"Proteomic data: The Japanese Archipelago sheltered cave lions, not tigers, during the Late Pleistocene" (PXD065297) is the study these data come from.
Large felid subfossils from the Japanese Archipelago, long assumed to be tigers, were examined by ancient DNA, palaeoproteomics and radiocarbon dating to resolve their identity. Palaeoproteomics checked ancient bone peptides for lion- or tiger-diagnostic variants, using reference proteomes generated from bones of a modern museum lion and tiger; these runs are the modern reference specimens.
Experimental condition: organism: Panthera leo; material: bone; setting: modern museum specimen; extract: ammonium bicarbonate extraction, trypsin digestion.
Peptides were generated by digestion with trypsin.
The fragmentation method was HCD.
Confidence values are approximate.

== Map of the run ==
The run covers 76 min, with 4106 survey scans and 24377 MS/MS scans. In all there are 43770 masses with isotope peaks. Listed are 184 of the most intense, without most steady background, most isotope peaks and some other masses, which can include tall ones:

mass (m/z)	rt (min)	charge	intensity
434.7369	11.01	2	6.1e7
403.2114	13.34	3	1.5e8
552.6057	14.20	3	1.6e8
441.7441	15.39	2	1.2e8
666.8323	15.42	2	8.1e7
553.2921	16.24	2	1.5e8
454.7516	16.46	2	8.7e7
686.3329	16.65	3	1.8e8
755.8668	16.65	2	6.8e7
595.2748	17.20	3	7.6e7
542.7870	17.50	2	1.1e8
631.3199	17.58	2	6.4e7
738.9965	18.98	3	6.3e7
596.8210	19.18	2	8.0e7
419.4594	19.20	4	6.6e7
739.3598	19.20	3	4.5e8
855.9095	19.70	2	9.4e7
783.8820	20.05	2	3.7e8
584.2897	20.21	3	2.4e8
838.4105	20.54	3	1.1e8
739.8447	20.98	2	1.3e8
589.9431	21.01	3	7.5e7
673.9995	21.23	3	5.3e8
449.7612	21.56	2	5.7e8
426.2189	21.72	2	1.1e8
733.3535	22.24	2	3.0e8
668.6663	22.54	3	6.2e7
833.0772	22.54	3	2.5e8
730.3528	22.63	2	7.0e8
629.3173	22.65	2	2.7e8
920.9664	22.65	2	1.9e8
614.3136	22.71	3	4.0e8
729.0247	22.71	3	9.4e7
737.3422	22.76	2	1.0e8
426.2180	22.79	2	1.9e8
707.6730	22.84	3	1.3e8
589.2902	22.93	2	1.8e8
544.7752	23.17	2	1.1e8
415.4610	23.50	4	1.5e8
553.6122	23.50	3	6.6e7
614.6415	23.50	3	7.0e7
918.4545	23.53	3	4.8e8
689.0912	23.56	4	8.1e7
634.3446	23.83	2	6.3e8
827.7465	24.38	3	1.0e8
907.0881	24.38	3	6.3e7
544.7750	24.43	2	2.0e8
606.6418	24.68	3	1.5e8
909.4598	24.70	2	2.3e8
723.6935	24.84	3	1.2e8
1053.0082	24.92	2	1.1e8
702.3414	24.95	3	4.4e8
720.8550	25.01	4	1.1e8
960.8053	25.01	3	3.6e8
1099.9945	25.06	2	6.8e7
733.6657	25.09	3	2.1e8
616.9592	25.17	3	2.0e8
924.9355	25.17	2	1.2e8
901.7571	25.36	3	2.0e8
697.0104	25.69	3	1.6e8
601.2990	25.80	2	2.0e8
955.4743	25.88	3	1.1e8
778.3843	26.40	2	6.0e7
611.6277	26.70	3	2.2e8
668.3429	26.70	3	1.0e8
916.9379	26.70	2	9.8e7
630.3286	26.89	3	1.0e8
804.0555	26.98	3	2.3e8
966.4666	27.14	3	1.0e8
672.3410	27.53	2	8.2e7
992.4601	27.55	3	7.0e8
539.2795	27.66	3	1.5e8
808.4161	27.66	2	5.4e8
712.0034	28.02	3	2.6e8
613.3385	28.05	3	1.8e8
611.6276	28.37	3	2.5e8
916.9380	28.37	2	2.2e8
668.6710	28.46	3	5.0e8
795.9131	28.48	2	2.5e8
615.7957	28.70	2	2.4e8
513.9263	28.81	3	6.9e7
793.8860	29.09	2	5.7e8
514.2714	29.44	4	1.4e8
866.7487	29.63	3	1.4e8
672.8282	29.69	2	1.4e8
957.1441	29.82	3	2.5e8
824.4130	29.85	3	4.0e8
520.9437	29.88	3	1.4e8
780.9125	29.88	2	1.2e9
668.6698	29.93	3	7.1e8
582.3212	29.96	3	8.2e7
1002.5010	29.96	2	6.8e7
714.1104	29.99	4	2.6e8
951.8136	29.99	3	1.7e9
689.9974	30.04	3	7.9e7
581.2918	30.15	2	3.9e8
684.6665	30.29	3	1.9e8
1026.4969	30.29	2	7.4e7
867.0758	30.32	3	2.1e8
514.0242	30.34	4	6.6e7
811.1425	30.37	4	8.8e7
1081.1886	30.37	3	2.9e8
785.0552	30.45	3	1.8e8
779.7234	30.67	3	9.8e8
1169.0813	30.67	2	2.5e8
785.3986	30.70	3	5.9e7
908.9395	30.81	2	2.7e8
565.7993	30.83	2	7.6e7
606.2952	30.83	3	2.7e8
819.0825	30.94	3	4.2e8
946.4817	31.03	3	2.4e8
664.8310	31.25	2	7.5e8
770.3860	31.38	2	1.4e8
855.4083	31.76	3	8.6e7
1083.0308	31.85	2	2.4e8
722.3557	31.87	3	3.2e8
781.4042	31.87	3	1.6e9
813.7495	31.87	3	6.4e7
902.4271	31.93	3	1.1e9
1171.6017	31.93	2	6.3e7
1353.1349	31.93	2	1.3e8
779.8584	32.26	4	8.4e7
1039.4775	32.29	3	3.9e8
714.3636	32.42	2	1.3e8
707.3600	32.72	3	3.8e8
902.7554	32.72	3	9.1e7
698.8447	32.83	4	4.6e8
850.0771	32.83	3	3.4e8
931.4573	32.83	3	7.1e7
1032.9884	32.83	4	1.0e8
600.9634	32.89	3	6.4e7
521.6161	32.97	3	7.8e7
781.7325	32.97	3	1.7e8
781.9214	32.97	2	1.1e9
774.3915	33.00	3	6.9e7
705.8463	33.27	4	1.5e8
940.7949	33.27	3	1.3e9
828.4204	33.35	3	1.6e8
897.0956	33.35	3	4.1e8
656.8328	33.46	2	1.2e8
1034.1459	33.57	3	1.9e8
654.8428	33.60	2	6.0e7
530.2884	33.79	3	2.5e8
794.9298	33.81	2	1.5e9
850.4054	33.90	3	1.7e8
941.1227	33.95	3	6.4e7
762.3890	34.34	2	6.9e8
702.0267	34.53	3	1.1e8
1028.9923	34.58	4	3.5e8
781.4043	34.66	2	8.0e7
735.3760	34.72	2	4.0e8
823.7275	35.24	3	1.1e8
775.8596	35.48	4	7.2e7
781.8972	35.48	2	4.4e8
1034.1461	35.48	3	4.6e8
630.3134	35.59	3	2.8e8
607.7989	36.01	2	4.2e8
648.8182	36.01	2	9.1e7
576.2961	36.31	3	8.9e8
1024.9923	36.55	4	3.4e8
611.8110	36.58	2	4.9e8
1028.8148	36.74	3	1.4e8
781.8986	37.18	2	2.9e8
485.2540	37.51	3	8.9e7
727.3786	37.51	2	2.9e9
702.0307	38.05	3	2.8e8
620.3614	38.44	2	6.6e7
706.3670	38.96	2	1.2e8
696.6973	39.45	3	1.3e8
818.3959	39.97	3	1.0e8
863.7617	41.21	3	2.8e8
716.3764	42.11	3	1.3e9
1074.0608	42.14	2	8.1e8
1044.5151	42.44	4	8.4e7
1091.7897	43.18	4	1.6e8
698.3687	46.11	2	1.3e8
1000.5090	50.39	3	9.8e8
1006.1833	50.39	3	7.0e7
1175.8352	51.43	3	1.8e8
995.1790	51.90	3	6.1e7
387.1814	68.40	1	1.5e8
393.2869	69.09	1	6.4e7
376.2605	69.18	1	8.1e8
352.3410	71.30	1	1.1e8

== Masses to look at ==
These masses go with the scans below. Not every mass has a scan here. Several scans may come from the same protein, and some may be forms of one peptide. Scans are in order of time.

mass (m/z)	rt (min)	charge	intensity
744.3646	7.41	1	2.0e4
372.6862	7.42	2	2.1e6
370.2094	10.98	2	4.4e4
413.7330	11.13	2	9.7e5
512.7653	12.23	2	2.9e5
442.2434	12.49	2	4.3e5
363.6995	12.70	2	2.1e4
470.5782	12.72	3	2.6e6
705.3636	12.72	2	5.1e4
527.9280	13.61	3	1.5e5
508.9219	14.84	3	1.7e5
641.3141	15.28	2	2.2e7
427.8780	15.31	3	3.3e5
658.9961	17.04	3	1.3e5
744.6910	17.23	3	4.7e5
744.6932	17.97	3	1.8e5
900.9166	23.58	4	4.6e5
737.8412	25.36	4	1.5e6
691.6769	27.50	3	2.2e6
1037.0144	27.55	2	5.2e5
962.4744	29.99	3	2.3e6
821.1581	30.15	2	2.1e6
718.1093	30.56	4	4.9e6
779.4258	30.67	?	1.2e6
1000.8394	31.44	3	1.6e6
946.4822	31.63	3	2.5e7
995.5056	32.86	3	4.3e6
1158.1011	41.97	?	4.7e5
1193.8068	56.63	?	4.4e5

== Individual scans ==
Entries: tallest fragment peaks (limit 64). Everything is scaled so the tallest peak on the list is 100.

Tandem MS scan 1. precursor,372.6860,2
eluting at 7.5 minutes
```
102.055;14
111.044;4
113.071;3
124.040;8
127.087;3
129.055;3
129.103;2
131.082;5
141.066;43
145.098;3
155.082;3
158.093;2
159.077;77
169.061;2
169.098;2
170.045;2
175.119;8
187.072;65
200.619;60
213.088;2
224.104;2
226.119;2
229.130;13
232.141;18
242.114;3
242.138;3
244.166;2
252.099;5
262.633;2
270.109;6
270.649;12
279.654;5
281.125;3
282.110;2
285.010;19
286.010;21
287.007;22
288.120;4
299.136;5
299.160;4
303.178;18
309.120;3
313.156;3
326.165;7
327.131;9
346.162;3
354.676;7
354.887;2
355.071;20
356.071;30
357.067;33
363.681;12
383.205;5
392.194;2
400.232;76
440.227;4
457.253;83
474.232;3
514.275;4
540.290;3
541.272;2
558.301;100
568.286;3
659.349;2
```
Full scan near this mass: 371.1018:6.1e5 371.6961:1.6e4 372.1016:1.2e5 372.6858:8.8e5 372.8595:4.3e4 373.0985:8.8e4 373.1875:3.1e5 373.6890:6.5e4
Peaks accounted for: 558.301 -> y(6); 457.253 -> y(5); 159.077 -> a(2); 400.232 -> y(4); 187.072 -> b(2); 200.619 -> y(4)^2; 232.141 -> y(2); 303.178 -> y(3); 102.055 -> imm E; 229.130 -> y(5)^2; 270.649 -> y(6)-H2O^2; 363.681 -> precursor-H2O^2; 327.131 -> b(4)-H2O; 175.119 -> y(1); 270.109 -> b(3)-H2O; 279.654 -> y(6)^2; 383.205 -> y(4)-NH3; 288.120 -> b(3); 440.227 -> y(5)-NH3; 540.290 -> y(6)-H2O; 127.087 -> int. GP-CO; 155.082 -> int. GP; 541.272 -> y(6)-NH3; 226.119 -> int. GPA; 169.098 -> int. PA; 169.061 -> b(2)-H2O; 158.093 -> y(1)-NH3
Candidate sequences: {"GETGPAGR": 0.99}

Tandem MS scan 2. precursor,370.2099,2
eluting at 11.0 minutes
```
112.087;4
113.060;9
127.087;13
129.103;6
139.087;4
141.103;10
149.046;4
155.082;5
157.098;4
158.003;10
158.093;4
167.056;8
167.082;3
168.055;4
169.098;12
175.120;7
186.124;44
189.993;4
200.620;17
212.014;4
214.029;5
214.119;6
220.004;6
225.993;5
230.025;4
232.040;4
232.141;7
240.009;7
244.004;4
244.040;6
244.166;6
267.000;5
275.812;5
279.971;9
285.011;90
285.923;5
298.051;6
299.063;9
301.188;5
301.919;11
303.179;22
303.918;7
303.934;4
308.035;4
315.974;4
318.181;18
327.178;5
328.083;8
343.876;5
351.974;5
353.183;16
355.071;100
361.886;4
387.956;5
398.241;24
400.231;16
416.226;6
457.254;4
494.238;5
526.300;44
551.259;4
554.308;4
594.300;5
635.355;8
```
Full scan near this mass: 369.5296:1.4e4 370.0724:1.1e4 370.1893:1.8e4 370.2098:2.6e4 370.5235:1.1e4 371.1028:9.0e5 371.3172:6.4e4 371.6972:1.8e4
Peaks accounted for: 186.124 -> a(2); 526.300 -> y(6); 398.241 -> y(4); 244.166 -> y(2); 129.103 -> y(1)-H2O; 214.119 -> b(2); 301.188 -> y(3)
Candidate sequences: {"NVGAPGPK": 0.95}

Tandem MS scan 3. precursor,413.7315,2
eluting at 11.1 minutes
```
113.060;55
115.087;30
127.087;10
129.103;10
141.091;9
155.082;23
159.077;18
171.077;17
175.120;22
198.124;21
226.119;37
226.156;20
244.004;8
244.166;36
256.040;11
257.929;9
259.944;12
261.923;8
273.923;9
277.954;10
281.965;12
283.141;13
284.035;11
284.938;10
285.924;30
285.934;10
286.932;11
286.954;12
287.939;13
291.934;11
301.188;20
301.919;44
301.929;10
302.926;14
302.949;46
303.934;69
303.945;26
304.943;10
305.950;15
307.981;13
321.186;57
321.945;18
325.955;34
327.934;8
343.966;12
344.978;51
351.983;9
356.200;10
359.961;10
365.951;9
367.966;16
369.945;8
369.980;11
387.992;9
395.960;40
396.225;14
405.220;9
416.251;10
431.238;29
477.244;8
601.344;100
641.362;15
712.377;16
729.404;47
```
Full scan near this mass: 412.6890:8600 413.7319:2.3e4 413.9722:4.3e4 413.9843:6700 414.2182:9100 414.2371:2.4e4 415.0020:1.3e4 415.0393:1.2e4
Peaks accounted for: 601.344 -> y(6); 729.404 -> y(7); 226.119 -> b(2); 431.238 -> y(4); 175.120 -> y(1); 198.124 -> a(2); 712.377 -> y(7)-NH3; 396.225 -> b(4); 283.141 -> b(3); 405.220 -> precursor-NH3^2
Candidate sequences: {"PQGIAGQR": 0.50, "PQGLAGQR": 0.50}
Leucine and isoleucine cannot be told apart here.

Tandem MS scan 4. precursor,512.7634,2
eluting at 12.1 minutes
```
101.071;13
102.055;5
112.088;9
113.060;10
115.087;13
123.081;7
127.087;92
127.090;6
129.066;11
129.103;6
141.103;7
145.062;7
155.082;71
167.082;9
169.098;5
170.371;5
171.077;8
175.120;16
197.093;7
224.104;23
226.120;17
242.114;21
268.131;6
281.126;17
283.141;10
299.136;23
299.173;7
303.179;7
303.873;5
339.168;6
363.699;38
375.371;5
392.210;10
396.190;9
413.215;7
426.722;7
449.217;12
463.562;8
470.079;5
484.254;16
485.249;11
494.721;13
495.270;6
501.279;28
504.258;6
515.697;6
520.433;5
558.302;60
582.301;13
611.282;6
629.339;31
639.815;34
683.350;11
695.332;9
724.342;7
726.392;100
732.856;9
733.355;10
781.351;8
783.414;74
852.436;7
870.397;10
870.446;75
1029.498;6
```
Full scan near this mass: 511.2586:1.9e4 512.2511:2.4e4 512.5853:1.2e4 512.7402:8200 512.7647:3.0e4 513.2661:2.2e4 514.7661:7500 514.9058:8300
Peaks accounted for: 726.392 -> y(8); 127.087 -> a(2); 870.446 -> y(10); 783.414 -> y(9); 155.082 -> b(2); 558.302 -> y(6); 363.699 -> y(8)^2; 629.339 -> y(7); 501.279 -> y(5); 224.104 -> b(3)-H2O; 299.136 -> b(4); 242.114 -> b(3); 226.120 -> int. GPA; 281.126 -> b(4)-H2O; 175.120 -> y(1); 484.254 -> y(11)^2; 101.071 -> int. AG-CO; 449.217 -> b(6)-H2O; 129.066 -> int. AG; 392.210 -> y(9)^2; 283.141 -> int. GPAG; 396.190 -> b(5); 112.088 -> imm R-NH3; 303.179 -> y(3); 141.103 -> int. PA-CO; 145.062 -> int. SG; 852.436 -> y(10)-H2O; 426.722 -> y(10)-H2O^2; 339.168 -> int. PSGP; 169.098 -> int. PA
Candidate sequences: {"GPSGPAGPTGAR": 0.99}

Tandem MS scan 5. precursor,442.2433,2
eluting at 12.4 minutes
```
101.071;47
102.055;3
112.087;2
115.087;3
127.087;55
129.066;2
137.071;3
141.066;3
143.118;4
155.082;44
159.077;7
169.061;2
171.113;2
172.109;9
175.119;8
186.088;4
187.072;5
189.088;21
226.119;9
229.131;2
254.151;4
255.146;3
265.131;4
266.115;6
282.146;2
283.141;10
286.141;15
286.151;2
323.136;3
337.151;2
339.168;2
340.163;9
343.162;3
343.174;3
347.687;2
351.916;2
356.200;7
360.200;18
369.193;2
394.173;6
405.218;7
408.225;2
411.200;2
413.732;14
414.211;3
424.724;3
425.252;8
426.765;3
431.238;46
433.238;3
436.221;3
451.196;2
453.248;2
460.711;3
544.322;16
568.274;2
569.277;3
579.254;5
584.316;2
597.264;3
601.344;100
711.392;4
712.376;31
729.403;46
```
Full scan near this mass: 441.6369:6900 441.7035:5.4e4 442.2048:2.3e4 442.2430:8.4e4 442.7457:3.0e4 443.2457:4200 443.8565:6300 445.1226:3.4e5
Peaks accounted for: 601.344 -> y(6); 127.087 -> a(2); 101.071 -> imm Q; 729.403 -> y(7); 431.238 -> y(4); 155.082 -> b(2); 712.376 -> y(7)-NH3; 360.200 -> y(3); 544.322 -> y(5); 413.732 -> y(8)^2; 283.141 -> b(3); 340.163 -> b(4); 226.119 -> int. PQ; 425.252 -> a(5); 175.119 -> y(1); 405.218 -> y(8)-NH3^2; 266.115 -> b(3)-NH3; 186.088 -> int. QG; 265.131 -> b(3)-H2O; 143.118 -> int. GI-CO; 343.174 -> y(3)-NH3; 433.238 -> precursor-H2O^2; 414.211 -> y(4)-NH3; 323.136 -> b(4)-NH3; 137.071 -> b(2)-H2O; 255.146 -> a(3); 436.221 -> b(5)-NH3; 286.151 -> y(2)-NH3; 112.087 -> imm R-NH3; 584.316 -> y(6)-NH3; 129.066 -> int. AG; 453.248 -> b(5); 171.113 -> int. GI
Candidate sequences: {"GPQGIAGQR": 0.50, "GPQGLAGQR": 0.50}
Leucine and isoleucine cannot be told apart here.

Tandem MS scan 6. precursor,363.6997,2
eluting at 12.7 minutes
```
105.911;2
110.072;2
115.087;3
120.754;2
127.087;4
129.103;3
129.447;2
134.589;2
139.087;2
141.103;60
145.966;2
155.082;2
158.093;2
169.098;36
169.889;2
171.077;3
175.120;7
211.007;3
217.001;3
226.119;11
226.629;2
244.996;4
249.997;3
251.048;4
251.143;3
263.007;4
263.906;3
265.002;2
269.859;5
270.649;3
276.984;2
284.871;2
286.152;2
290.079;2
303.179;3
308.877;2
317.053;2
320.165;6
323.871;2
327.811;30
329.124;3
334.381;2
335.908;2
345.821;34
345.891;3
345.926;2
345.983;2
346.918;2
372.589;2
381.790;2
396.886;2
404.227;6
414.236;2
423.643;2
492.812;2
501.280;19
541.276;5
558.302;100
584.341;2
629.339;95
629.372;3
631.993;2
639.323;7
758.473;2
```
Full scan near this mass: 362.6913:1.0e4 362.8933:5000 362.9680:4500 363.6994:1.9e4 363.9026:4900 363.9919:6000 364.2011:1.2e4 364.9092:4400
Relative to scan 4, this peptide measures about 298.13 Da lighter. The peaks in common include scan 4's y(1), y(3), y(5), y(6) and y(7).
Peaks accounted for: 558.302 -> y(6); 629.339 -> y(7); 141.103 -> a(2); 169.098 -> b(2); 501.280 -> y(5); 226.119 -> b(3); 175.120 -> y(1); 404.227 -> y(4); 541.276 -> y(6)-NH3; 127.087 -> int. GP-CO; 303.179 -> y(3); 251.143 -> y(5)^2; 270.649 -> y(6)-H2O^2; 155.082 -> int. GP; 158.093 -> y(1)-NH3; 286.152 -> y(3)-NH3
Candidate sequences: {"PAGPTGAR": 0.99}

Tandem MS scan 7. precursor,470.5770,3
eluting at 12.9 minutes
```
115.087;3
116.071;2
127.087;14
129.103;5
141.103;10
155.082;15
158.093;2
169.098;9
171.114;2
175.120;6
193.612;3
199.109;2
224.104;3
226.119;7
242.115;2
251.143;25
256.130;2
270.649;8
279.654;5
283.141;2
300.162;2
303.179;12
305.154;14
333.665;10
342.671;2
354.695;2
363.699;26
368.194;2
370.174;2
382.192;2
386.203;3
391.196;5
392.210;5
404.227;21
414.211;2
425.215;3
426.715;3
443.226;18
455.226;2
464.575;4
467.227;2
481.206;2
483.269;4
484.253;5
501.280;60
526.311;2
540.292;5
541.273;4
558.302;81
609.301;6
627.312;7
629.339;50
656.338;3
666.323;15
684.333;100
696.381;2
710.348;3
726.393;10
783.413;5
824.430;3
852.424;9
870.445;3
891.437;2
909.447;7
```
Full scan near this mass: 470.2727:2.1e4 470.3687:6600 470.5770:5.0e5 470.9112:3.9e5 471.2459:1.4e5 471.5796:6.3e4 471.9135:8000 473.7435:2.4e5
Compared with scan 4, the neutral mass is about 385.20 Da heavier. Recurring here: that scan's y(6), y(7), y(8), y(8)^2, y(9), y(9)^2, y(10) and y(11)^2. Shifted by that mass: scan 4's b(3) to 627.312 (b(7) here), b(4) to 684.333 (b(8) here).
Peaks accounted for: 684.333 -> b(8); 558.302 -> y(6); 501.280 -> y(5); 629.339 -> y(7); 363.699 -> y(8)^2; 251.143 -> y(5)^2; 404.227 -> y(4); 443.226 -> b(5); 666.323 -> b(8)-H2O; 155.082 -> int. GP; 305.154 -> b(7)-H2O^2; 127.087 -> int. GP-CO; 303.179 -> y(3); 333.665 -> b(8)-H2O^2; 726.393 -> y(8); 852.424 -> b(10); 169.098 -> b(2)-NH3; 270.649 -> y(6)-H2O^2; 909.447 -> b(11); 627.312 -> b(7); 226.119 -> int. AGP; 175.120 -> y(1); 609.301 -> b(7)-H2O; 391.196 -> b(9)^2; 484.253 -> y(11)^2; 540.292 -> y(6)-H2O; 279.654 -> y(6)^2; 783.413 -> y(9); 392.210 -> y(9)^2; 483.269 -> y(5)-H2O; 541.273 -> y(6)-NH3; 464.575 -> precursor-H2O^3; 425.215 -> b(5)-H2O; 656.338 -> a(8); 870.445 -> y(10); 386.203 -> b(4); 193.612 -> y(4)-H2O^2; 426.715 -> b(10)^2; 224.104 -> int. GPS-H2O; 824.430 -> a(10); 171.114 -> int. PT-CO; 467.227 -> int. PSGPAG; 891.437 -> b(11)-H2O; 242.115 -> int. GPS; 368.194 -> b(4)-H2O; 342.671 -> b(8)^2; 158.093 -> y(1)-NH3; 283.141 -> int. GPAG; 256.130 -> int. GPT; 199.109 -> int. PT; 455.226 -> b(11)^2; 354.695 -> y(8)-H2O^2; 382.192 -> b(9)-H2O^2
Candidate sequences: {"KGEAGPSGPAGPTGAR": 0.99}

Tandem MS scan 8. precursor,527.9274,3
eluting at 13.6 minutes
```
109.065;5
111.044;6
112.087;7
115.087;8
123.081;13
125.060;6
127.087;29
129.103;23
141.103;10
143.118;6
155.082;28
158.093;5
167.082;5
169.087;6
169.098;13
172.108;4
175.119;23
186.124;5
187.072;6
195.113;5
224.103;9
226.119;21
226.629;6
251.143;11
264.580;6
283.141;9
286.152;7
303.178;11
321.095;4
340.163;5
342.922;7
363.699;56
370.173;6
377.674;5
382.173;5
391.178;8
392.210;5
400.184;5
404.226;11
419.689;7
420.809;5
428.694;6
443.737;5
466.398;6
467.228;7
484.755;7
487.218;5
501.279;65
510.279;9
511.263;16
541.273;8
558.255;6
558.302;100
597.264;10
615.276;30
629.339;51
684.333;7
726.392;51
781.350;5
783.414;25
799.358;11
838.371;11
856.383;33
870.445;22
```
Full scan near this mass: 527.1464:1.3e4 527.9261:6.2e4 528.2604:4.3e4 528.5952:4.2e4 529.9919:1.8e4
Against scan 7, this peptide measures about 172.05 Da heavier. The peaks in common include that scan's y(5)^2, y(6), y(7), y(8), y(8)^2, y(9), y(9)^2 and y(10). Shifted by that mass, divided by the ion's charge: that scan's b(4) to 558.255 (b(6) here), b(5) to 615.276 (b(7) here), b(7) to 799.358 (b(9) here), b(8) to 856.383 (b(10) here), b(8)^2 to 428.694 (b(10)^2 here).
Peaks accounted for: 558.302 -> y(6); 501.279 -> y(5); 363.699 -> y(8)^2; 629.339 -> y(7); 726.392 -> y(8); 856.383 -> b(10); 615.276 -> b(7); 127.087 -> int. GP-CO; 155.082 -> int. GP; 783.414 -> y(9); 175.119 -> y(1); 870.445 -> y(10); 226.119 -> int. AGP; 169.098 -> int. PA; 838.371 -> b(10)-H2O; 799.358 -> b(9); 251.143 -> y(5)^2; 404.226 -> y(4); 303.178 -> y(3); 141.103 -> int. PA-CO; 597.264 -> b(7)-H2O; 283.141 -> b(3)-H2O; 391.178 -> b(9)-H2O^2; 541.273 -> y(6)-NH3; 286.152 -> y(3)-NH3; 419.689 -> b(10)-H2O^2; 467.228 -> int. PSGPAG; 112.087 -> imm R-NH3; 187.072 -> int. GE; 428.694 -> b(10)^2; 558.255 -> b(6); 487.218 -> b(5); 400.184 -> b(9)^2; 781.350 -> b(9)-H2O; 186.124 -> int. KG; 158.093 -> y(1)-NH3; 340.163 -> b(4)-H2O; 392.210 -> y(9)^2
Candidate sequences: {"GDKGEAGPSGPAGPTGAR": 0.99}

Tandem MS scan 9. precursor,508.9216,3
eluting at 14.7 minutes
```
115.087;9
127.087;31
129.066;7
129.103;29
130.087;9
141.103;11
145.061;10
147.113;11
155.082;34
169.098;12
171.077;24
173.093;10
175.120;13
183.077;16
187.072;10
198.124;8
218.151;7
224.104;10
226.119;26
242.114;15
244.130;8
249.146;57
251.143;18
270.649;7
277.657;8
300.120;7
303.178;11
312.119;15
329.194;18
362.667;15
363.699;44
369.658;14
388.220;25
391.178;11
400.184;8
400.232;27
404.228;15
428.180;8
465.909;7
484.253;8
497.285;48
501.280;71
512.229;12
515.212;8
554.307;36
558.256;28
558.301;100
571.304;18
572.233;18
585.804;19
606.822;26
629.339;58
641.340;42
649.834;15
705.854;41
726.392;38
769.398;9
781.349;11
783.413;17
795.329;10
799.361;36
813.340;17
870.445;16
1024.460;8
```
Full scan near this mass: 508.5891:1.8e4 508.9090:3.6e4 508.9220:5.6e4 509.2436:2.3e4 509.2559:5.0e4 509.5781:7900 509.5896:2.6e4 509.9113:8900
Relative to scan 8, the neutral mass is about 57.02 Da lighter. The peaks in common include scan 8's y(5), y(5)^2, y(6), y(7), y(8), y(8)^2, y(9) and y(10). Shifted by that mass, divided by the ion's charge: scan 8's b(7) to 558.256 (b(6) here), b(10) to 799.361 (b(9) here), b(10)^2 to 400.184 (b(9)^2 here).
Peaks accounted for: 558.301 -> y(6); 501.280 -> y(5); 629.339 -> y(7); 363.699 -> y(8)^2; 726.392 -> y(8); 799.361 -> b(9); 155.082 -> int. GP; 127.087 -> int. GP-CO; 558.256 -> b(6); 226.119 -> b(2)-H2O; 251.143 -> y(5)^2; 783.413 -> y(9); 870.445 -> y(10); 404.228 -> y(4); 242.114 -> b(5)-H2O^2; 362.667 -> b(8)-H2O^2; 175.120 -> y(1); 169.098 -> int. PA; 141.103 -> int. PA-CO; 781.349 -> b(9)-H2O; 391.178 -> b(9)-H2O^2; 303.178 -> y(3); 187.072 -> int. GE; 145.061 -> int. SG; 244.130 -> b(2); 484.253 -> y(11)^2; 400.184 -> b(9)^2; 270.649 -> y(6)-H2O^2; 129.066 -> int. AG
Candidate sequences: {"DKGEAGPSGPAGPTGAR": 0.98}

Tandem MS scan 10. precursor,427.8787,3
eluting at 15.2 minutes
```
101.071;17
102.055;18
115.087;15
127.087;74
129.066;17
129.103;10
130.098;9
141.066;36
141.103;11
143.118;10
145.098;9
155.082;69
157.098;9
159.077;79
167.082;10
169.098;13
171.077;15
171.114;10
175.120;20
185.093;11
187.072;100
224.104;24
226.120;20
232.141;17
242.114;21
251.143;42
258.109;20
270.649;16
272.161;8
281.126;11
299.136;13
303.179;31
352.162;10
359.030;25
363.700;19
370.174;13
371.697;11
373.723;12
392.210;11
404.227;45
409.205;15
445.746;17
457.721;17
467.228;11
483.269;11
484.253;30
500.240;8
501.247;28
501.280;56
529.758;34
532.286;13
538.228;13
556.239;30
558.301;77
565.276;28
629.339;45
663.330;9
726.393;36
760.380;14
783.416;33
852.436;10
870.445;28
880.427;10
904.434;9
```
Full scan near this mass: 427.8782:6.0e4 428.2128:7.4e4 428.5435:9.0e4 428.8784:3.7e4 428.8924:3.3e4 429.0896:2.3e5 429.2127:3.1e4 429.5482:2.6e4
Against scan 7, the neutral mass is about 128.09 Da lighter. Shared peaks include that scan's y(6), y(7), y(8), y(8)^2, y(9), y(9)^2, y(10) and y(11)^2. Shifted by that mass: that scan's b(4) to 258.109 (b(3) here), b(8) to 556.239 (b(7) here).
Peaks accounted for: 187.072 -> b(2); 159.077 -> a(2); 558.301 -> y(6); 127.087 -> int. GP-CO; 155.082 -> int. GP; 501.280 -> y(5); 404.227 -> y(4); 629.339 -> y(7); 251.143 -> y(5)^2; 726.393 -> y(8); 783.416 -> y(9); 303.179 -> y(3); 556.239 -> b(7); 484.253 -> y(11)^2; 870.445 -> y(10); 224.104 -> int. GPS-H2O; 242.114 -> int. GPS; 175.120 -> y(1); 258.109 -> b(3); 226.120 -> int. AGP; 363.700 -> y(8)^2; 102.055 -> imm E; 101.071 -> int. AG-CO; 129.066 -> int. AG; 270.649 -> y(6)-H2O^2; 169.098 -> int. PA; 538.228 -> b(7)-H2O; 299.136 -> int. GPSG; 467.228 -> int. PSGPAG; 392.210 -> y(9)^2; 185.093 -> int. PS; 141.103 -> int. PA-CO; 483.269 -> y(5)-H2O; 167.082 -> int. PS-H2O; 852.436 -> y(10)-H2O; 157.098 -> int. PS-CO
Candidate sequences: {"GEAGPSGPAGPTGAR": 0.99}

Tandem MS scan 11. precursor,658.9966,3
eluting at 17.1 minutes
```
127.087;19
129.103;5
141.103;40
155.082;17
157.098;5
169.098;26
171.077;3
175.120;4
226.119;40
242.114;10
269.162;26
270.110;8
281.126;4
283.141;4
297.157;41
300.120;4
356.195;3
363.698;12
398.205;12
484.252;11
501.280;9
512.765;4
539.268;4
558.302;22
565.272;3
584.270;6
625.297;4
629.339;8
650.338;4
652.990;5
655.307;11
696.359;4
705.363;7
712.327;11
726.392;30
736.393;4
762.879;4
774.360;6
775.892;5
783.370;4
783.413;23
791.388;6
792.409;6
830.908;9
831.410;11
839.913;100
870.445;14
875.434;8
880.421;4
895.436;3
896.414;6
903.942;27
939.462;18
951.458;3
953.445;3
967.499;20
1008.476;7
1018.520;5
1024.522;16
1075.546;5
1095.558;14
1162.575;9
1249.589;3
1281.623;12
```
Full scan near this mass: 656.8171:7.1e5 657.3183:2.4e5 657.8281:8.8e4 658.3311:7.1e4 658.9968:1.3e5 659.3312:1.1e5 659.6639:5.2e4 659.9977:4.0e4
Against scan 8, the neutral mass is about 393.21 Da heavier. Recurring here: scan 8's y(1), y(5), y(6), y(7), y(8), y(8)^2, y(9) and y(10). Moved by the same mass, divided by the ion's charge: that scan's b(5) to 880.421 (b(10) here), b(6) to 951.458 (b(11) here), b(7) to 1008.476 (b(12) here), b(10) to 1249.589 (b(15) here), b(10)^2 to 625.297 (b(15)^2 here).
Peaks accounted for: 839.913 -> y(19)^2; 297.157 -> b(4); 226.119 -> b(3); 141.103 -> a(2); 726.392 -> y(8); 903.942 -> y(21)^2; 169.098 -> b(2); 269.162 -> a(4); 783.413 -> y(9); 558.302 -> y(6); 967.499 -> y(11); 127.087 -> int. PG-CO; 939.462 -> y(22)^2; 155.082 -> int. PG; 1024.522 -> y(12); 870.445 -> y(10); 1095.558 -> y(13); 363.698 -> y(8)^2; 1281.623 -> y(15); 398.205 -> int. PGDK; 484.252 -> y(11)^2; 831.410 -> y(19)-H2O^2 M+1; 242.114 -> int. GPS; 501.280 -> y(5); 830.908 -> y(19)-H2O^2; 270.110 -> int. PGD; 629.339 -> y(7); 875.434 -> y(20)^2; 705.363 -> y(16)^2; 1008.476 -> b(12); 791.388 -> y(18)^2; 584.270 -> int. PGDKGE; 652.990 -> precursor-H2O^3; 880.421 -> b(10); 175.120 -> y(1); 762.879 -> y(17)^2; 696.359 -> y(16)-H2O^2; 283.141 -> int. GAPG; 625.297 -> b(15)^2; 512.765 -> y(12)^2; 951.458 -> b(11); 895.436 -> y(21)-NH3^2; 1249.589 -> b(15)
Candidate sequences: {"PAGAPGDKGEAGPSGPAGPTGAR": 0.99}

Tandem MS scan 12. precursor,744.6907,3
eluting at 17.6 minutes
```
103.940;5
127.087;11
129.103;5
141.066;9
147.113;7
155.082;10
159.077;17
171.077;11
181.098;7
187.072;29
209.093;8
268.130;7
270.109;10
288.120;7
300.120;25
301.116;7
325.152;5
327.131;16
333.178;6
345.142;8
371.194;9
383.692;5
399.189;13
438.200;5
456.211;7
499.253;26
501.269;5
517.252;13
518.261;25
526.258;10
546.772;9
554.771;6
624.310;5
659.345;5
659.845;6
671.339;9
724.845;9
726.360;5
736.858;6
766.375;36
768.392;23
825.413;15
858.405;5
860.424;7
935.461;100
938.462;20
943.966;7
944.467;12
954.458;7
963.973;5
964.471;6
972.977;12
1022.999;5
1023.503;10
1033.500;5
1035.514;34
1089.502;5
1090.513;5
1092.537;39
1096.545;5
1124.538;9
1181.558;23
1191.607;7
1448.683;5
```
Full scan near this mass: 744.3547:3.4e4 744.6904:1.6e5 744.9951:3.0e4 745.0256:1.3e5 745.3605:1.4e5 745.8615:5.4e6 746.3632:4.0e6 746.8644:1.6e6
Against scan 1, the neutral mass is about 1487.69 Da heavier. Recurring here: that scan's b(2) and b(3). Moved by the same mass, divided by the ion's charge: scan 1's y(4)^2 to 944.467 (y(20)^2 here), y(5)^2 to 972.977 (y(21)^2 here), y(6)^2 to 1023.503 (y(22)^2 here).
Peaks accounted for: 935.461 -> y(20)-H2O^2; 187.072 -> b(2); 300.120 -> int. P[Oxidation]GE; 768.392 -> y(8); 1181.558 -> b(13); 938.462 -> y(10); 159.077 -> a(2); 327.131 -> b(4)-H2O; 825.413 -> y(9); 517.252 -> y(11)-H2O^2; 399.189 -> int. P[Oxidation]GEV; 944.467 -> y(20)^2; 972.977 -> y(21)^2; 171.077 -> int. P[Oxidation]G; 127.087 -> int. GP-CO; 155.082 -> int. GP; 270.109 -> b(3)-H2O; 1023.503 -> y(22)^2; 526.258 -> y(11)^2; 671.339 -> y(7); 1124.538 -> b(12); 345.142 -> b(4); 268.130 -> int. P[Oxidation]GP; 456.211 -> int. P[Oxidation]GEVG; 288.120 -> b(3); 147.113 -> y(1); 860.424 -> y(18)^2; 554.771 -> y(12)^2; 964.471 -> y(21)-NH3^2; 333.178 -> y(3); 1096.545 -> a(12); 129.103 -> y(1)-H2O; 438.200 -> int. P[Oxidation]GPP[Oxidation]G; 1090.513 -> y(12)-H2O; 726.360 -> b(8); 1033.500 -> y(11)-H2O; 325.152 -> int. GPP[Oxidation]G; 963.973 -> y(21)-H2O^2; 501.269 -> y(5)
Candidate sequences: {"GETGPAGRP[Oxidation]GEVGP[Oxidation]P[Oxidation]GPP[Oxidation]GPAGEK": 0.70, "something else": 0.30}

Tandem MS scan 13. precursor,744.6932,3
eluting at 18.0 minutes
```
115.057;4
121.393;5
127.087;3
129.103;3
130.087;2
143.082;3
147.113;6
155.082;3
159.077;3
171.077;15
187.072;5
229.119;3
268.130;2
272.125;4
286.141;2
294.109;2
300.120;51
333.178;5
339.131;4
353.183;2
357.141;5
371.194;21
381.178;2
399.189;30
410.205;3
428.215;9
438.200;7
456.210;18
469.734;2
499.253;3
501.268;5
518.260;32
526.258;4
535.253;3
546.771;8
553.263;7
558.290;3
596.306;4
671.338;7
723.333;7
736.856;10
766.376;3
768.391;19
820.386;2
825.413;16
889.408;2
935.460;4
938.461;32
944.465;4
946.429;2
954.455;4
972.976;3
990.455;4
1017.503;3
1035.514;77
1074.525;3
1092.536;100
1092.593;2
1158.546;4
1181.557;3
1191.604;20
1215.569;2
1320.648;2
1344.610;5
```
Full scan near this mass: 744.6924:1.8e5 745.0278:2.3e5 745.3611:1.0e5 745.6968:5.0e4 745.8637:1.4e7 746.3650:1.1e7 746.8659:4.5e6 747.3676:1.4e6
Against scan 1, this peptide measures about 1487.70 Da heavier. Shared peaks include that scan's b(2). Moved by the same mass, divided by the ion's charge: that scan's y(4)^2 to 944.465 (y(20)^2 here), y(5)^2 to 972.976 (y(21)^2 here).
Peaks accounted for: 1092.536 -> y(12); 1035.514 -> y(11); 300.120 -> int. P[Oxidation]GE; 938.461 -> y(10); 518.260 -> y(11)^2; 399.189 -> int. P[Oxidation]GEV; 1191.604 -> y(13); 768.391 -> y(8); 456.210 -> int. P[Oxidation]GEVG; 825.413 -> y(9); 171.077 -> int. GP[Oxidation]; 736.856 -> y(16)-H2O^2; 546.771 -> y(12)^2; 438.200 -> int. P[Oxidation]GPP[Oxidation]G; 671.338 -> y(7); 553.263 -> int. P[Oxidation]GEVGP; 147.113 -> y(1); 333.178 -> y(3); 187.072 -> b(2); 501.268 -> y(5); 272.125 -> int. TGP[Oxidation]; 944.465 -> y(20)^2; 935.460 -> y(20)-H2O^2; 596.306 -> y(13)^2; 1017.503 -> y(11)-H2O; 1074.525 -> y(12)-H2O; 127.087 -> int. GP-CO; 155.082 -> int. GP; 143.082 -> int. GP[Oxidation]-CO; 129.103 -> y(1)-H2O; 972.976 -> y(21)^2; 558.290 -> y(6); 229.119 -> int. EV; 159.077 -> a(2); 535.253 -> int. PP[Oxidation]GPP[Oxidation]G; 286.141 -> int. GEV; 268.130 -> int. GPP[Oxidation]; 469.734 -> y(10)^2; 381.178 -> int. P[Oxidation]GPP[Oxidation]; 130.087 -> y(1)-NH3; 1320.648 -> y(14)
Candidate sequences: {"GETGP[Oxidation]AGRP[Oxidation]GEVGPP[Oxidation]GPP[Oxidation]GPAGEK": 0.75, "something else": 0.25}

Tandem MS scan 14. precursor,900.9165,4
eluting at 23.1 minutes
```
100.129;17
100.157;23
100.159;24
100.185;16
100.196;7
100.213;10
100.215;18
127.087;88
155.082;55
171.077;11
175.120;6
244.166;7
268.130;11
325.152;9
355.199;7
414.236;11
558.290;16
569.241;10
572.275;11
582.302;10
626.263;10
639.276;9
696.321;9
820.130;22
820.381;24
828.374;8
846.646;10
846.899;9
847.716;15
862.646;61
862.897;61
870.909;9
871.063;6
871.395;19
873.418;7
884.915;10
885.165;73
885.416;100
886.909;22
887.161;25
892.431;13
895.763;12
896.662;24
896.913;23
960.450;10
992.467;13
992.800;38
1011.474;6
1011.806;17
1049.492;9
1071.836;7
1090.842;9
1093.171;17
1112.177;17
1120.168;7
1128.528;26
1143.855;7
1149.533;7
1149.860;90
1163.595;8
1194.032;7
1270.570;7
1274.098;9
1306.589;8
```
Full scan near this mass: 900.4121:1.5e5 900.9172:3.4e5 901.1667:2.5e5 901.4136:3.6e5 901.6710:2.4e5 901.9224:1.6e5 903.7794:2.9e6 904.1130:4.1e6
Peaks accounted for: 127.087 -> a(2); 155.082 -> b(2); 992.800 -> y(32)^3 M+1; 896.662 -> precursor-NH3^4; 896.913 -> precursor-NH3^4 M+1; 1011.806 -> y(33)^3 M+1; 558.290 -> y(6); 992.467 -> y(32)^3; 268.130 -> b(3); 414.236 -> y(4); 572.275 -> y(12)^2; 569.241 -> b(6); 884.915 -> precursor-CH4SO^4; 626.263 -> b(7); 325.152 -> b(4); 696.321 -> y(22)^3; 828.374 -> y(26)^3; 1149.533 -> y(37)^3; 244.166 -> y(2); 1270.570 -> y(27)^2; 1011.474 -> y(33)^3; 871.063 -> y(28)^3
Candidate sequences: {"GPP[Oxidation]GPM[Oxidation]GPPGLAGPP[Oxidation]GESGREGSP[Oxidation]GAEGSP[Oxidation]GRDGSP[Oxidation]GPK": 0.15, "GPP[Oxidation]GPM[Oxidation]GPP[Oxidation]GLAGPP[Oxidation]GESGREGSPGAEGSP[Oxidation]GRDGSP[Oxidation]GPK": 0.10, "GPP[Oxidation]GPM[Oxidation]GPPGLAGP[Oxidation]P[Oxidation]GESGREGSPGAEGSP[Oxidation]GRDGSP[Oxidation]GPK": 0.05, "something else": 0.70}
The peaks do not settle the modification site.

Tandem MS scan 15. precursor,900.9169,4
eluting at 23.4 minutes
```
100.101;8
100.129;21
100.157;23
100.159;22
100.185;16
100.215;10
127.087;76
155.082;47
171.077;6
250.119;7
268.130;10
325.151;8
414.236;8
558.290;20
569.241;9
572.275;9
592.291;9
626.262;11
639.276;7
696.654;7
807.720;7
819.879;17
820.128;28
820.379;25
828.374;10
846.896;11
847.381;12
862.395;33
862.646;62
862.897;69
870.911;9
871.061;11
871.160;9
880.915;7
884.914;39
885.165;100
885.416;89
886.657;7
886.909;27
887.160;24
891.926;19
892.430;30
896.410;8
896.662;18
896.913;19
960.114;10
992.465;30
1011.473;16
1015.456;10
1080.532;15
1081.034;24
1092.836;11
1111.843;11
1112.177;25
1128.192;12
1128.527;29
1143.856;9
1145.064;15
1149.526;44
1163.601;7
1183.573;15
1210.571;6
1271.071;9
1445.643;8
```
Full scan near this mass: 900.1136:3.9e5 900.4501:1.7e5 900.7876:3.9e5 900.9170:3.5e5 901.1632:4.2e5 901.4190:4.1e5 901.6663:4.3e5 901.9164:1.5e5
Peaks accounted for: 885.165 -> precursor-CH4SO^4 M+1; 885.416 -> precursor-CH4SO^4 M+2; 127.087 -> a(2); 862.897 -> y(37)^4 M+2; 862.646 -> y(37)^4 M+1; 155.082 -> b(2); 1149.526 -> y(37)^3; 884.914 -> precursor-CH4SO^4; 862.395 -> y(37)^4; 992.465 -> y(21)^2; 886.909 -> y(38)^4 M+1; 1112.177 -> y(36)^3 M+1; 887.160 -> y(38)^4 M+2; 558.290 -> y(6); 896.913 -> precursor-NH3^4 M+1; 896.662 -> precursor-NH3^4; 1011.473 -> y(33)^3; 626.262 -> b(7); 1092.836 -> y(35)^3; 1111.843 -> y(36)^3; 960.114 -> y(31)^3; 268.130 -> b(3); 572.275 -> y(12)^2; 569.241 -> b(6); 414.236 -> y(4); 325.151 -> b(4); 896.410 -> precursor-H2O^4; 886.657 -> y(38)^4; 250.119 -> b(3)-H2O
Candidate sequences: {"GPP[Oxidation]GPM[Oxidation]GPP[Oxidation]GLAGPP[Oxidation]GESGREGSPGAEGSP[Oxidation]GRDGSP[Oxidation]GPK": 0.30, "something else": 0.70}

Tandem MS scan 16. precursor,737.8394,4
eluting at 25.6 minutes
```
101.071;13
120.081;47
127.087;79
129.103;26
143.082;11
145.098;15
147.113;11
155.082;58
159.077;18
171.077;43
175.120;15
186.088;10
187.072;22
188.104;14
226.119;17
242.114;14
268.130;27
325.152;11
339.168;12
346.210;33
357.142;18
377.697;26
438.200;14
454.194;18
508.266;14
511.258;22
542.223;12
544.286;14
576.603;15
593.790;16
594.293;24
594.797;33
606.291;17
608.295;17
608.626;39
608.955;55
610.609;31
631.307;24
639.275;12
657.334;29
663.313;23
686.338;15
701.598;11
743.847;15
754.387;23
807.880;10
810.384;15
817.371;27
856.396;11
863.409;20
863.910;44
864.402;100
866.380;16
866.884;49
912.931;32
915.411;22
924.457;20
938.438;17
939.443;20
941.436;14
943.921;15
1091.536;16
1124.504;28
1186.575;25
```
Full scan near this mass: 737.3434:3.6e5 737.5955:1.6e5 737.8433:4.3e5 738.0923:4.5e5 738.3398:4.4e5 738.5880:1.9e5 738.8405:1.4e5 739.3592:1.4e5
Peaks accounted for: 864.402 -> y(19)^2; 608.955 -> y(20)^3; 120.081 -> imm F; 346.210 -> y(4); 912.931 -> y(20)^2; 1124.504 -> b(13); 817.371 -> y(9); 268.130 -> int. P[Oxidation]GP; 129.103 -> y(1)-H2O; 1186.575 -> y(13); 631.307 -> y(7); 187.072 -> b(2); 357.142 -> b(4); 159.077 -> a(2); 454.194 -> b(5); 226.119 -> int. GPA; 593.790 -> y(13)^2; 686.338 -> y(15)^2; 743.847 -> y(16)^2; 576.603 -> y(19)^3; 438.200 -> int. P[Oxidation]GPP[Oxidation]G; 941.436 -> y(21)^2; 242.114 -> int. P[Oxidation]GA; 101.071 -> imm Q; 339.168 -> int. P[Oxidation]GPA; 542.223 -> int. P[Oxidation]GADGQ; 325.152 -> int. GPP[Oxidation]G; 147.113 -> y(1); 807.880 -> y(18)^2
Candidate sequences: {"GEP[Oxidation]GPP[Oxidation]GPAGFAGPP[Oxidation]GADGQP[Oxidation]GAKGEP[Oxidation]GDAGAK": 0.35, "something else": 0.65}

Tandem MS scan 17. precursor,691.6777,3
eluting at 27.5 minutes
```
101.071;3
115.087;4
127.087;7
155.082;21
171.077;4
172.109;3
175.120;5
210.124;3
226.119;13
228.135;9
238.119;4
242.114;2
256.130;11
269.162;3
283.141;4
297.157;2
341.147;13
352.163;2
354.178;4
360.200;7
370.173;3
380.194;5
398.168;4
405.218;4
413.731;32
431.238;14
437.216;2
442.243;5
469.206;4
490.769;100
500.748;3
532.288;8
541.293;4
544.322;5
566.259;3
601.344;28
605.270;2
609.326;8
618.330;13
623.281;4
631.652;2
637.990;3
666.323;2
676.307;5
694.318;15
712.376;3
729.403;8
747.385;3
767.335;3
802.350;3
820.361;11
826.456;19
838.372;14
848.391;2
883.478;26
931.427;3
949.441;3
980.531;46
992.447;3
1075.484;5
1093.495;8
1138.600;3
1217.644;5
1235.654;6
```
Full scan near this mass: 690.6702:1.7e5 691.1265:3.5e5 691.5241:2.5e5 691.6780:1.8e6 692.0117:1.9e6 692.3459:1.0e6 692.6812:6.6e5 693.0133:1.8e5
Peaks accounted for: 490.769 -> y(10)^2; 980.531 -> y(10); 413.731 -> y(8)^2; 601.344 -> y(6); 883.478 -> y(9); 155.082 -> int. PG; 826.456 -> y(8); 838.372 -> b(11); 431.238 -> y(4); 341.147 -> int. PGAD; 226.119 -> int. PQ; 618.330 -> y(13)^2; 256.130 -> int. PGT; 820.361 -> b(11)-H2O; 609.326 -> y(13)-H2O^2; 532.288 -> y(11)-H2O^2; 729.403 -> y(7); 1093.495 -> b(14); 127.087 -> int. PG-CO; 360.200 -> y(3); 1235.654 -> y(13); 1075.484 -> b(14)-H2O; 380.194 -> int. PGPQ; 1217.644 -> y(13)-H2O; 442.243 -> y(9)^2; 544.322 -> y(5); 175.120 -> y(1); 238.119 -> int. PGT-H2O; 541.293 -> y(11)^2; 283.141 -> int. GPQ; 405.218 -> y(8)-NH3^2; 398.168 -> int. PGADG; 370.173 -> b(5); 712.376 -> y(7)-NH3; 767.335 -> b(10); 992.447 -> b(13); 101.071 -> imm Q; 1138.600 -> y(12); 437.216 -> int. PGPQG; 352.163 -> b(5)-H2O; 297.157 -> int. PAGA; 242.114 -> b(3)
Candidate sequences: {"GSPGADGPAGAPGTPGPQGIAGQR": 0.99}

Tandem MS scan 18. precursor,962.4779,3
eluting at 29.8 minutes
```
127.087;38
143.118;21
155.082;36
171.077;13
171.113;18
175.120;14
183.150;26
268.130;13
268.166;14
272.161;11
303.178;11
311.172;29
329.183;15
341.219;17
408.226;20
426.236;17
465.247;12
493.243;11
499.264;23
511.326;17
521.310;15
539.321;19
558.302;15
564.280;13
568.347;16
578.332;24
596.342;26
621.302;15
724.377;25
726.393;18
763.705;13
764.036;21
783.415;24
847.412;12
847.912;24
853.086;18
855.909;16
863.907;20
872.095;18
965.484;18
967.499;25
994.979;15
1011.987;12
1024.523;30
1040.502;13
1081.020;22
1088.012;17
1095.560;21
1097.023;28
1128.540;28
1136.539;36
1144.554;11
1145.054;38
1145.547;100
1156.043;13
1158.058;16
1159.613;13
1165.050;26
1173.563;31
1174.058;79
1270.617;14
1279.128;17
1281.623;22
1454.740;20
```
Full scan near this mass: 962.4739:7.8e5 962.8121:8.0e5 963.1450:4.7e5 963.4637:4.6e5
Peaks accounted for: none made
Candidate sequences: no peptide assigned

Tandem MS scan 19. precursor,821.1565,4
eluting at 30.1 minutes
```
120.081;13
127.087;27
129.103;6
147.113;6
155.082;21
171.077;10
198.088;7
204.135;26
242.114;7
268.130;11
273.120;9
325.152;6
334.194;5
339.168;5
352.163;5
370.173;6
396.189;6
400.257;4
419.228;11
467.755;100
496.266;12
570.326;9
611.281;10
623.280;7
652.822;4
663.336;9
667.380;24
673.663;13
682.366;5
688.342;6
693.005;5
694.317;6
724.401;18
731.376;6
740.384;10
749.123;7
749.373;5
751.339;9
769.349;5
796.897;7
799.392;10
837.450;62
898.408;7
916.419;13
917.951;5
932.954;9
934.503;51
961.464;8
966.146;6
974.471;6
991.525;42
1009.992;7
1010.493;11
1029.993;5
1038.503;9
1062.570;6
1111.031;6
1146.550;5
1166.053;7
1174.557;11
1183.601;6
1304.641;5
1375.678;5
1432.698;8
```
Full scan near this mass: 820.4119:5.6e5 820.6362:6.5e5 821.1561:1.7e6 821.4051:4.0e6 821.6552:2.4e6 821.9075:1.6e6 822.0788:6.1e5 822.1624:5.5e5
Peaks accounted for: 467.755 -> y(10)^2; 837.450 -> y(9); 934.503 -> y(10); 991.525 -> y(11); 127.087 -> int. GP-CO; 204.135 -> y(2); 667.380 -> y(7); 155.082 -> int. GP; 724.401 -> y(8); 120.081 -> imm F; 916.419 -> b(11); 496.266 -> y(11)^2; 268.130 -> int. GPP[Oxidation]; 1174.557 -> b(28)^2; 419.228 -> y(9)^2; 171.077 -> int. P[Oxidation]G; 799.392 -> b(19)^2; 611.281 -> b(8); 273.120 -> b(4); 751.339 -> b(10)-H2O; 570.326 -> y(6); 932.954 -> b(22)^2; 898.408 -> b(11)-H2O; 242.114 -> int. P[Oxidation]GA; 1166.053 -> b(28)-NH3^2; 198.088 -> b(3)-H2O; 1183.601 -> y(27)^2; 1062.570 -> y(12); 129.103 -> y(1)-H2O; 325.152 -> int. GPP[Oxidation]G; 370.173 -> b(5); 694.317 -> b(9)-H2O; 147.113 -> y(1); 352.163 -> b(5)-H2O; 339.168 -> int. AGPP[Oxidation]; 769.349 -> b(10); 334.194 -> y(7)^2; 400.257 -> y(4)
Candidate sequences: {"GSAGPP[Oxidation]GATGFP[Oxidation]GAAGRVGPP[Oxidation]GPSGNAGPP[Oxidation]GPP[Oxidation]GPVGK": 0.35, "something else": 0.65}

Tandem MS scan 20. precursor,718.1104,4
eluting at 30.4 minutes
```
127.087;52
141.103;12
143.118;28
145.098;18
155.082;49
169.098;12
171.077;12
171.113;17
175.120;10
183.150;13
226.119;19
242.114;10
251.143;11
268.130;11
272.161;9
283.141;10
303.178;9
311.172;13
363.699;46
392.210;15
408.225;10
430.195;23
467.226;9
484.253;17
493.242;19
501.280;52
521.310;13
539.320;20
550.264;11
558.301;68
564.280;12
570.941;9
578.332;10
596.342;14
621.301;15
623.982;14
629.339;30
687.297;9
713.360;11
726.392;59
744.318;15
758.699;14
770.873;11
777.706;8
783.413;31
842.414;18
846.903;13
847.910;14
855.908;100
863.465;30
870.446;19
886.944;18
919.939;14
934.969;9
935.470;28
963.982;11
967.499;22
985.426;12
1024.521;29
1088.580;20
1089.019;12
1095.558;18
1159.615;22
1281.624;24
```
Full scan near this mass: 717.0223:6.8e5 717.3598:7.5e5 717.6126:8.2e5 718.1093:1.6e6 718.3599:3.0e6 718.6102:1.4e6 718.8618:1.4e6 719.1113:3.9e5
Peaks accounted for: none made
Candidate sequences: no confident match

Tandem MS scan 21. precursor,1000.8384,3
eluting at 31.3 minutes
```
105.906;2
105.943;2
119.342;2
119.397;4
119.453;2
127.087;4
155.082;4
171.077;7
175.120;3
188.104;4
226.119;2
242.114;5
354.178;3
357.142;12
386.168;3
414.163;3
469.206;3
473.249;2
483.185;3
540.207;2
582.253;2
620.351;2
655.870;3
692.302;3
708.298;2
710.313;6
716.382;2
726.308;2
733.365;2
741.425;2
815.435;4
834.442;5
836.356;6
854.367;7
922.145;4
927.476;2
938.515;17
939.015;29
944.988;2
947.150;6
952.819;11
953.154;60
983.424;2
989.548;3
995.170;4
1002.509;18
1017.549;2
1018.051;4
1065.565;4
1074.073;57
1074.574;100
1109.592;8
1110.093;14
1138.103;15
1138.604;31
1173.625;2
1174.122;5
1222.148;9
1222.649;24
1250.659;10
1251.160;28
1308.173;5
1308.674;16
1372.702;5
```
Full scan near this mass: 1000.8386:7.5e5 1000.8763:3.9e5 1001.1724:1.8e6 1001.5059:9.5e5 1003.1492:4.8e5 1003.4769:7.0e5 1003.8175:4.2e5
Peaks accounted for: 1074.574 -> y(22)^2 M+1; 1074.073 -> y(22)^2; 1138.604 -> y(24)^2 M+1; 939.015 -> y(19)^2 M+1; 1222.649 -> y(26)^2 M+1; 938.515 -> y(19)^2; 1308.674 -> y(28)^2 M+1; 1138.103 -> y(24)^2; 1110.093 -> y(23)^2 M+1; 357.142 -> int. P[Oxidation]GAD; 952.819 -> y(31)^3; 1250.659 -> y(27)^2; 1222.148 -> y(26)^2; 1109.592 -> y(23)^2; 854.367 -> b(11); 836.356 -> b(11)-H2O; 1174.122 -> y(25)^2 M+1; 242.114 -> int. P[Oxidation]GA; 1308.173 -> y(28)^2; 1018.051 -> y(21)^2 M+1; 1065.565 -> y(22)-NH3^2; 995.170 -> precursor-NH3^3; 175.120 -> y(1); 655.870 -> y(13)^2; 386.168 -> b(5); 414.163 -> int. P[Oxidation]GADG; 483.185 -> b(6)-H2O; 708.298 -> b(9)-H2O; 226.119 -> int. GPA; 1173.625 -> y(25)^2; 1017.549 -> y(21)^2; 726.308 -> b(9); 540.207 -> b(7)-H2O; 473.249 -> y(4); 620.351 -> y(12)^2
Candidate sequences: {"GSP[Oxidation]GADGPAGAP[Oxidation]GTP[Oxidation]GPQGIAGQRGVVGLP[Oxidation]GQR": 0.30, "something else": 0.70}

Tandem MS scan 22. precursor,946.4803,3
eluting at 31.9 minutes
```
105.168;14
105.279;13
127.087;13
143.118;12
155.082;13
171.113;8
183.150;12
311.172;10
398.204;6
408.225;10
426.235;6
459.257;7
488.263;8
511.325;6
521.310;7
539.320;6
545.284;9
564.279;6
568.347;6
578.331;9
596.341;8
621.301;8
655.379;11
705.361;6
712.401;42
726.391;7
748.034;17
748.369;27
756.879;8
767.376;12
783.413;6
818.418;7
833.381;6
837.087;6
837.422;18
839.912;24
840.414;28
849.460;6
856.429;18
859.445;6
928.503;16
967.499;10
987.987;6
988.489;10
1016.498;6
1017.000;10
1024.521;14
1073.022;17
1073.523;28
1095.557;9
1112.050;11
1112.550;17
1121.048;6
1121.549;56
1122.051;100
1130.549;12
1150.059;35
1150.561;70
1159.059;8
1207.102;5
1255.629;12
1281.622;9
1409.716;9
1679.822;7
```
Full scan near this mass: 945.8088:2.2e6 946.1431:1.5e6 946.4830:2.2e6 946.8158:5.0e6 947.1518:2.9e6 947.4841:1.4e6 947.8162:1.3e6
Peaks accounted for: 1122.051 -> y(26)^2 M+1; 1150.561 -> y(27)^2 M+1; 1121.549 -> y(26)^2; 1150.059 -> y(27)^2; 1073.523 -> y(25)^2 M+1; 840.414 -> y(19)^2 M+1; 839.912 -> y(19)^2; 1112.550 -> y(26)-H2O^2; 1073.022 -> y(25)^2; 1024.521 -> y(12); 143.118 -> a(2); 311.172 -> b(4)-H2O; 967.499 -> y(11); 1017.000 -> y(24)^2 M+1; 408.225 -> b(5)-H2O; 988.489 -> y(23)^2 M+1; 1095.557 -> y(13); 1409.716 -> y(16); 578.331 -> b(7)-H2O; 1281.622 -> y(15); 596.341 -> b(7); 171.113 -> b(2); 726.391 -> y(8); 521.310 -> b(6)-H2O; 1016.498 -> y(24)^2; 987.987 -> y(23)^2; 511.325 -> a(6); 426.235 -> b(5); 568.347 -> a(7); 539.320 -> b(6); 705.361 -> y(16)^2; 783.413 -> y(9); 398.204 -> int. PGDK
Candidate sequences: {"GLTGPIGPP[Oxidation]GPAGAPGDKGEAGPSGPAGPTGAR": 0.40, "something else": 0.60}

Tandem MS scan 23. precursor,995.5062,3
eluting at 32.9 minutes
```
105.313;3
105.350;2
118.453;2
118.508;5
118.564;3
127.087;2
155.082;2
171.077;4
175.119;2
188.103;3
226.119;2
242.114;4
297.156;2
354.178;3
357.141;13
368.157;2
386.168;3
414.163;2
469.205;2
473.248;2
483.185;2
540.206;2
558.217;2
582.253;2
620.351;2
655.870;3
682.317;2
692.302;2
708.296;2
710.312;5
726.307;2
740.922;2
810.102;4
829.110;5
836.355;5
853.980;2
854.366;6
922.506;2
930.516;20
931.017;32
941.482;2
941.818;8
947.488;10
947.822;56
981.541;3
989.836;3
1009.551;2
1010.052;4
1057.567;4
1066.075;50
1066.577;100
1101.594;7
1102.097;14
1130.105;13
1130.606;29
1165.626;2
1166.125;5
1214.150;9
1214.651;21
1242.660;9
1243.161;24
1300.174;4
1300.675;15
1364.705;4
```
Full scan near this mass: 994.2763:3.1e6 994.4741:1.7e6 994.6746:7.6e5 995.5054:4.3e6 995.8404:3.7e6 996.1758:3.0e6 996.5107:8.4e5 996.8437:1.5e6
Peaks accounted for: 1066.577 -> y(22)^2 M+1; 1066.075 -> y(22)^2; 931.017 -> y(19)^2 M+1; 1130.606 -> y(24)^2 M+1; 1243.161 -> y(27)^2 M+1; 1214.651 -> y(26)^2 M+1; 930.516 -> y(19)^2; 1102.097 -> y(23)^2 M+1; 1130.105 -> y(24)^2; 357.141 -> int. P[Oxidation]GAD; 947.488 -> y(31)^3; 1242.660 -> y(27)^2; 1214.150 -> y(26)^2; 1101.594 -> y(23)^2; 854.366 -> b(11); 1166.125 -> y(25)^2 M+1; 836.355 -> b(11)-H2O; 1300.174 -> y(28)^2; 242.114 -> int. P[Oxidation]GA; 1057.567 -> y(22)-NH3^2; 1010.052 -> y(21)^2 M+1; 989.836 -> precursor-NH3^3; 386.168 -> b(5); 655.870 -> y(13)^2; 175.119 -> y(1); 414.163 -> int. P[Oxidation]GADG; 708.296 -> b(9)-H2O; 483.185 -> b(6)-H2O; 473.248 -> y(4); 1165.626 -> y(25)^2; 226.119 -> int. GPA; 1009.551 -> y(21)^2; 620.351 -> y(12)^2; 540.206 -> b(7)-H2O; 726.307 -> b(9); 368.157 -> b(5)-H2O; 740.922 -> y(15)^2; 297.156 -> int. PAGA; 558.217 -> b(7)
Candidate sequences: {"GSP[Oxidation]GADGPAGAP[Oxidation]GTPGPQGIAGQRGVVGLP[Oxidation]GQR": 0.30, "something else": 0.70}

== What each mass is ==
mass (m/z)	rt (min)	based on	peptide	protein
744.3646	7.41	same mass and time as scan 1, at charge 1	GETGPAGR	COL1A1
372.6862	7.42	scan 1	GETGPAGR	COL1A1
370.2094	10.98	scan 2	NVGAPGPK	COL1A1
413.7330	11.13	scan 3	PQGIAGQR (I or L uncertain)	COL1A1
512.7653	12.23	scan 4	GPSGPAGPTGAR	COL1A1
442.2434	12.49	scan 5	GPQGIAGQR (I or L uncertain)	COL1A1
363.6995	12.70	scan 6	PAGPTGAR	COL1A1
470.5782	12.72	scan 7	KGEAGPSGPAGPTGAR	COL1A1
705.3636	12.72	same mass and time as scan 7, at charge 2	KGEAGPSGPAGPTGAR	COL1A1
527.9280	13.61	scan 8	GDKGEAGPSGPAGPTGAR	COL1A1
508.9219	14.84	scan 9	DKGEAGPSGPAGPTGAR	COL1A1
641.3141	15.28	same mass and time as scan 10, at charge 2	GEAGPSGPAGPTGAR	COL1A1
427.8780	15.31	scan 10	GEAGPSGPAGPTGAR	COL1A1
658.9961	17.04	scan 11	PAGAPGDKGEAGPSGPAGPTGAR	COL1A1
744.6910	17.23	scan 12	GETGPAGRP[Oxidation]GEVGP[Oxidation]P[Oxidation]GPP[Oxidation]GPAGEK (uncertain)	COL1A1, if the peptide is right
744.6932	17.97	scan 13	GETGP[Oxidation]AGRP[Oxidation]GEVGPP[Oxidation]GPP[Oxidation]GPAGEK (uncertain)	COL1A1, if the peptide is right
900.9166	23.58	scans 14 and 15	GPP[Oxidation]GPM[Oxidation]GPP[Oxidation]GLAGPP[Oxidation]GESGREGSPGAEGSP[Oxidation]GRDGSP[Oxidation]GPK (only a guess)	COL1A1, if the peptide is right
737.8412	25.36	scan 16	GEP[Oxidation]GPP[Oxidation]GPAGFAGPP[Oxidation]GADGQP[Oxidation]GAKGEP[Oxidation]GDAGAK (only a guess)	COL1A1, if the peptide is right
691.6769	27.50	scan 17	GSPGADGPAGAPGTPGPQGIAGQR	COL1A1
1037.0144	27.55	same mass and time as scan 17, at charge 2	GSPGADGPAGAPGTPGPQGIAGQR	COL1A1
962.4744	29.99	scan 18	unlabelled	-
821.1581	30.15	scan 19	GSAGPP[Oxidation]GATGFP[Oxidation]GAAGRVGPP[Oxidation]GPSGNAGPP[Oxidation]GPP[Oxidation]GPVGK (only a guess)	COL1A1, if the peptide is right
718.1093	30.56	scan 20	unlabelled	-
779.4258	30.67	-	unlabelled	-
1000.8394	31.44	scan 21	GSP[Oxidation]GADGPAGAP[Oxidation]GTP[Oxidation]GPQGIAGQRGVVGLP[Oxidation]GQR (only a guess)	COL1A1, if the peptide is right
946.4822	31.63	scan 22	GLTGPIGPP[Oxidation]GPAGAPGDKGEAGPSGPAGPTGAR (only a guess)	COL1A1, if the peptide is right
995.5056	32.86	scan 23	GSP[Oxidation]GADGPAGAP[Oxidation]GTPGPQGIAGQRGVVGLP[Oxidation]GQR (only a guess)	COL1A1, if the peptide is right
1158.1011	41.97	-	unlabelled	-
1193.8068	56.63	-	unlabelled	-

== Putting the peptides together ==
- Scans 1, 2, 3, 4, 5, 6, 7, 8, 9, 10, 11 and 17: 12 peptides of Collagen type I alpha 1 chain (COL1A1, A0A8C8Y4U8, Panthera leo). These scans cover residues 771-793, 852-859, 908-915 and 932-955 of its 1461 residues. Scans 12, 13, 14, 15, 16, 19, 21, 22 and 23 may belong here too.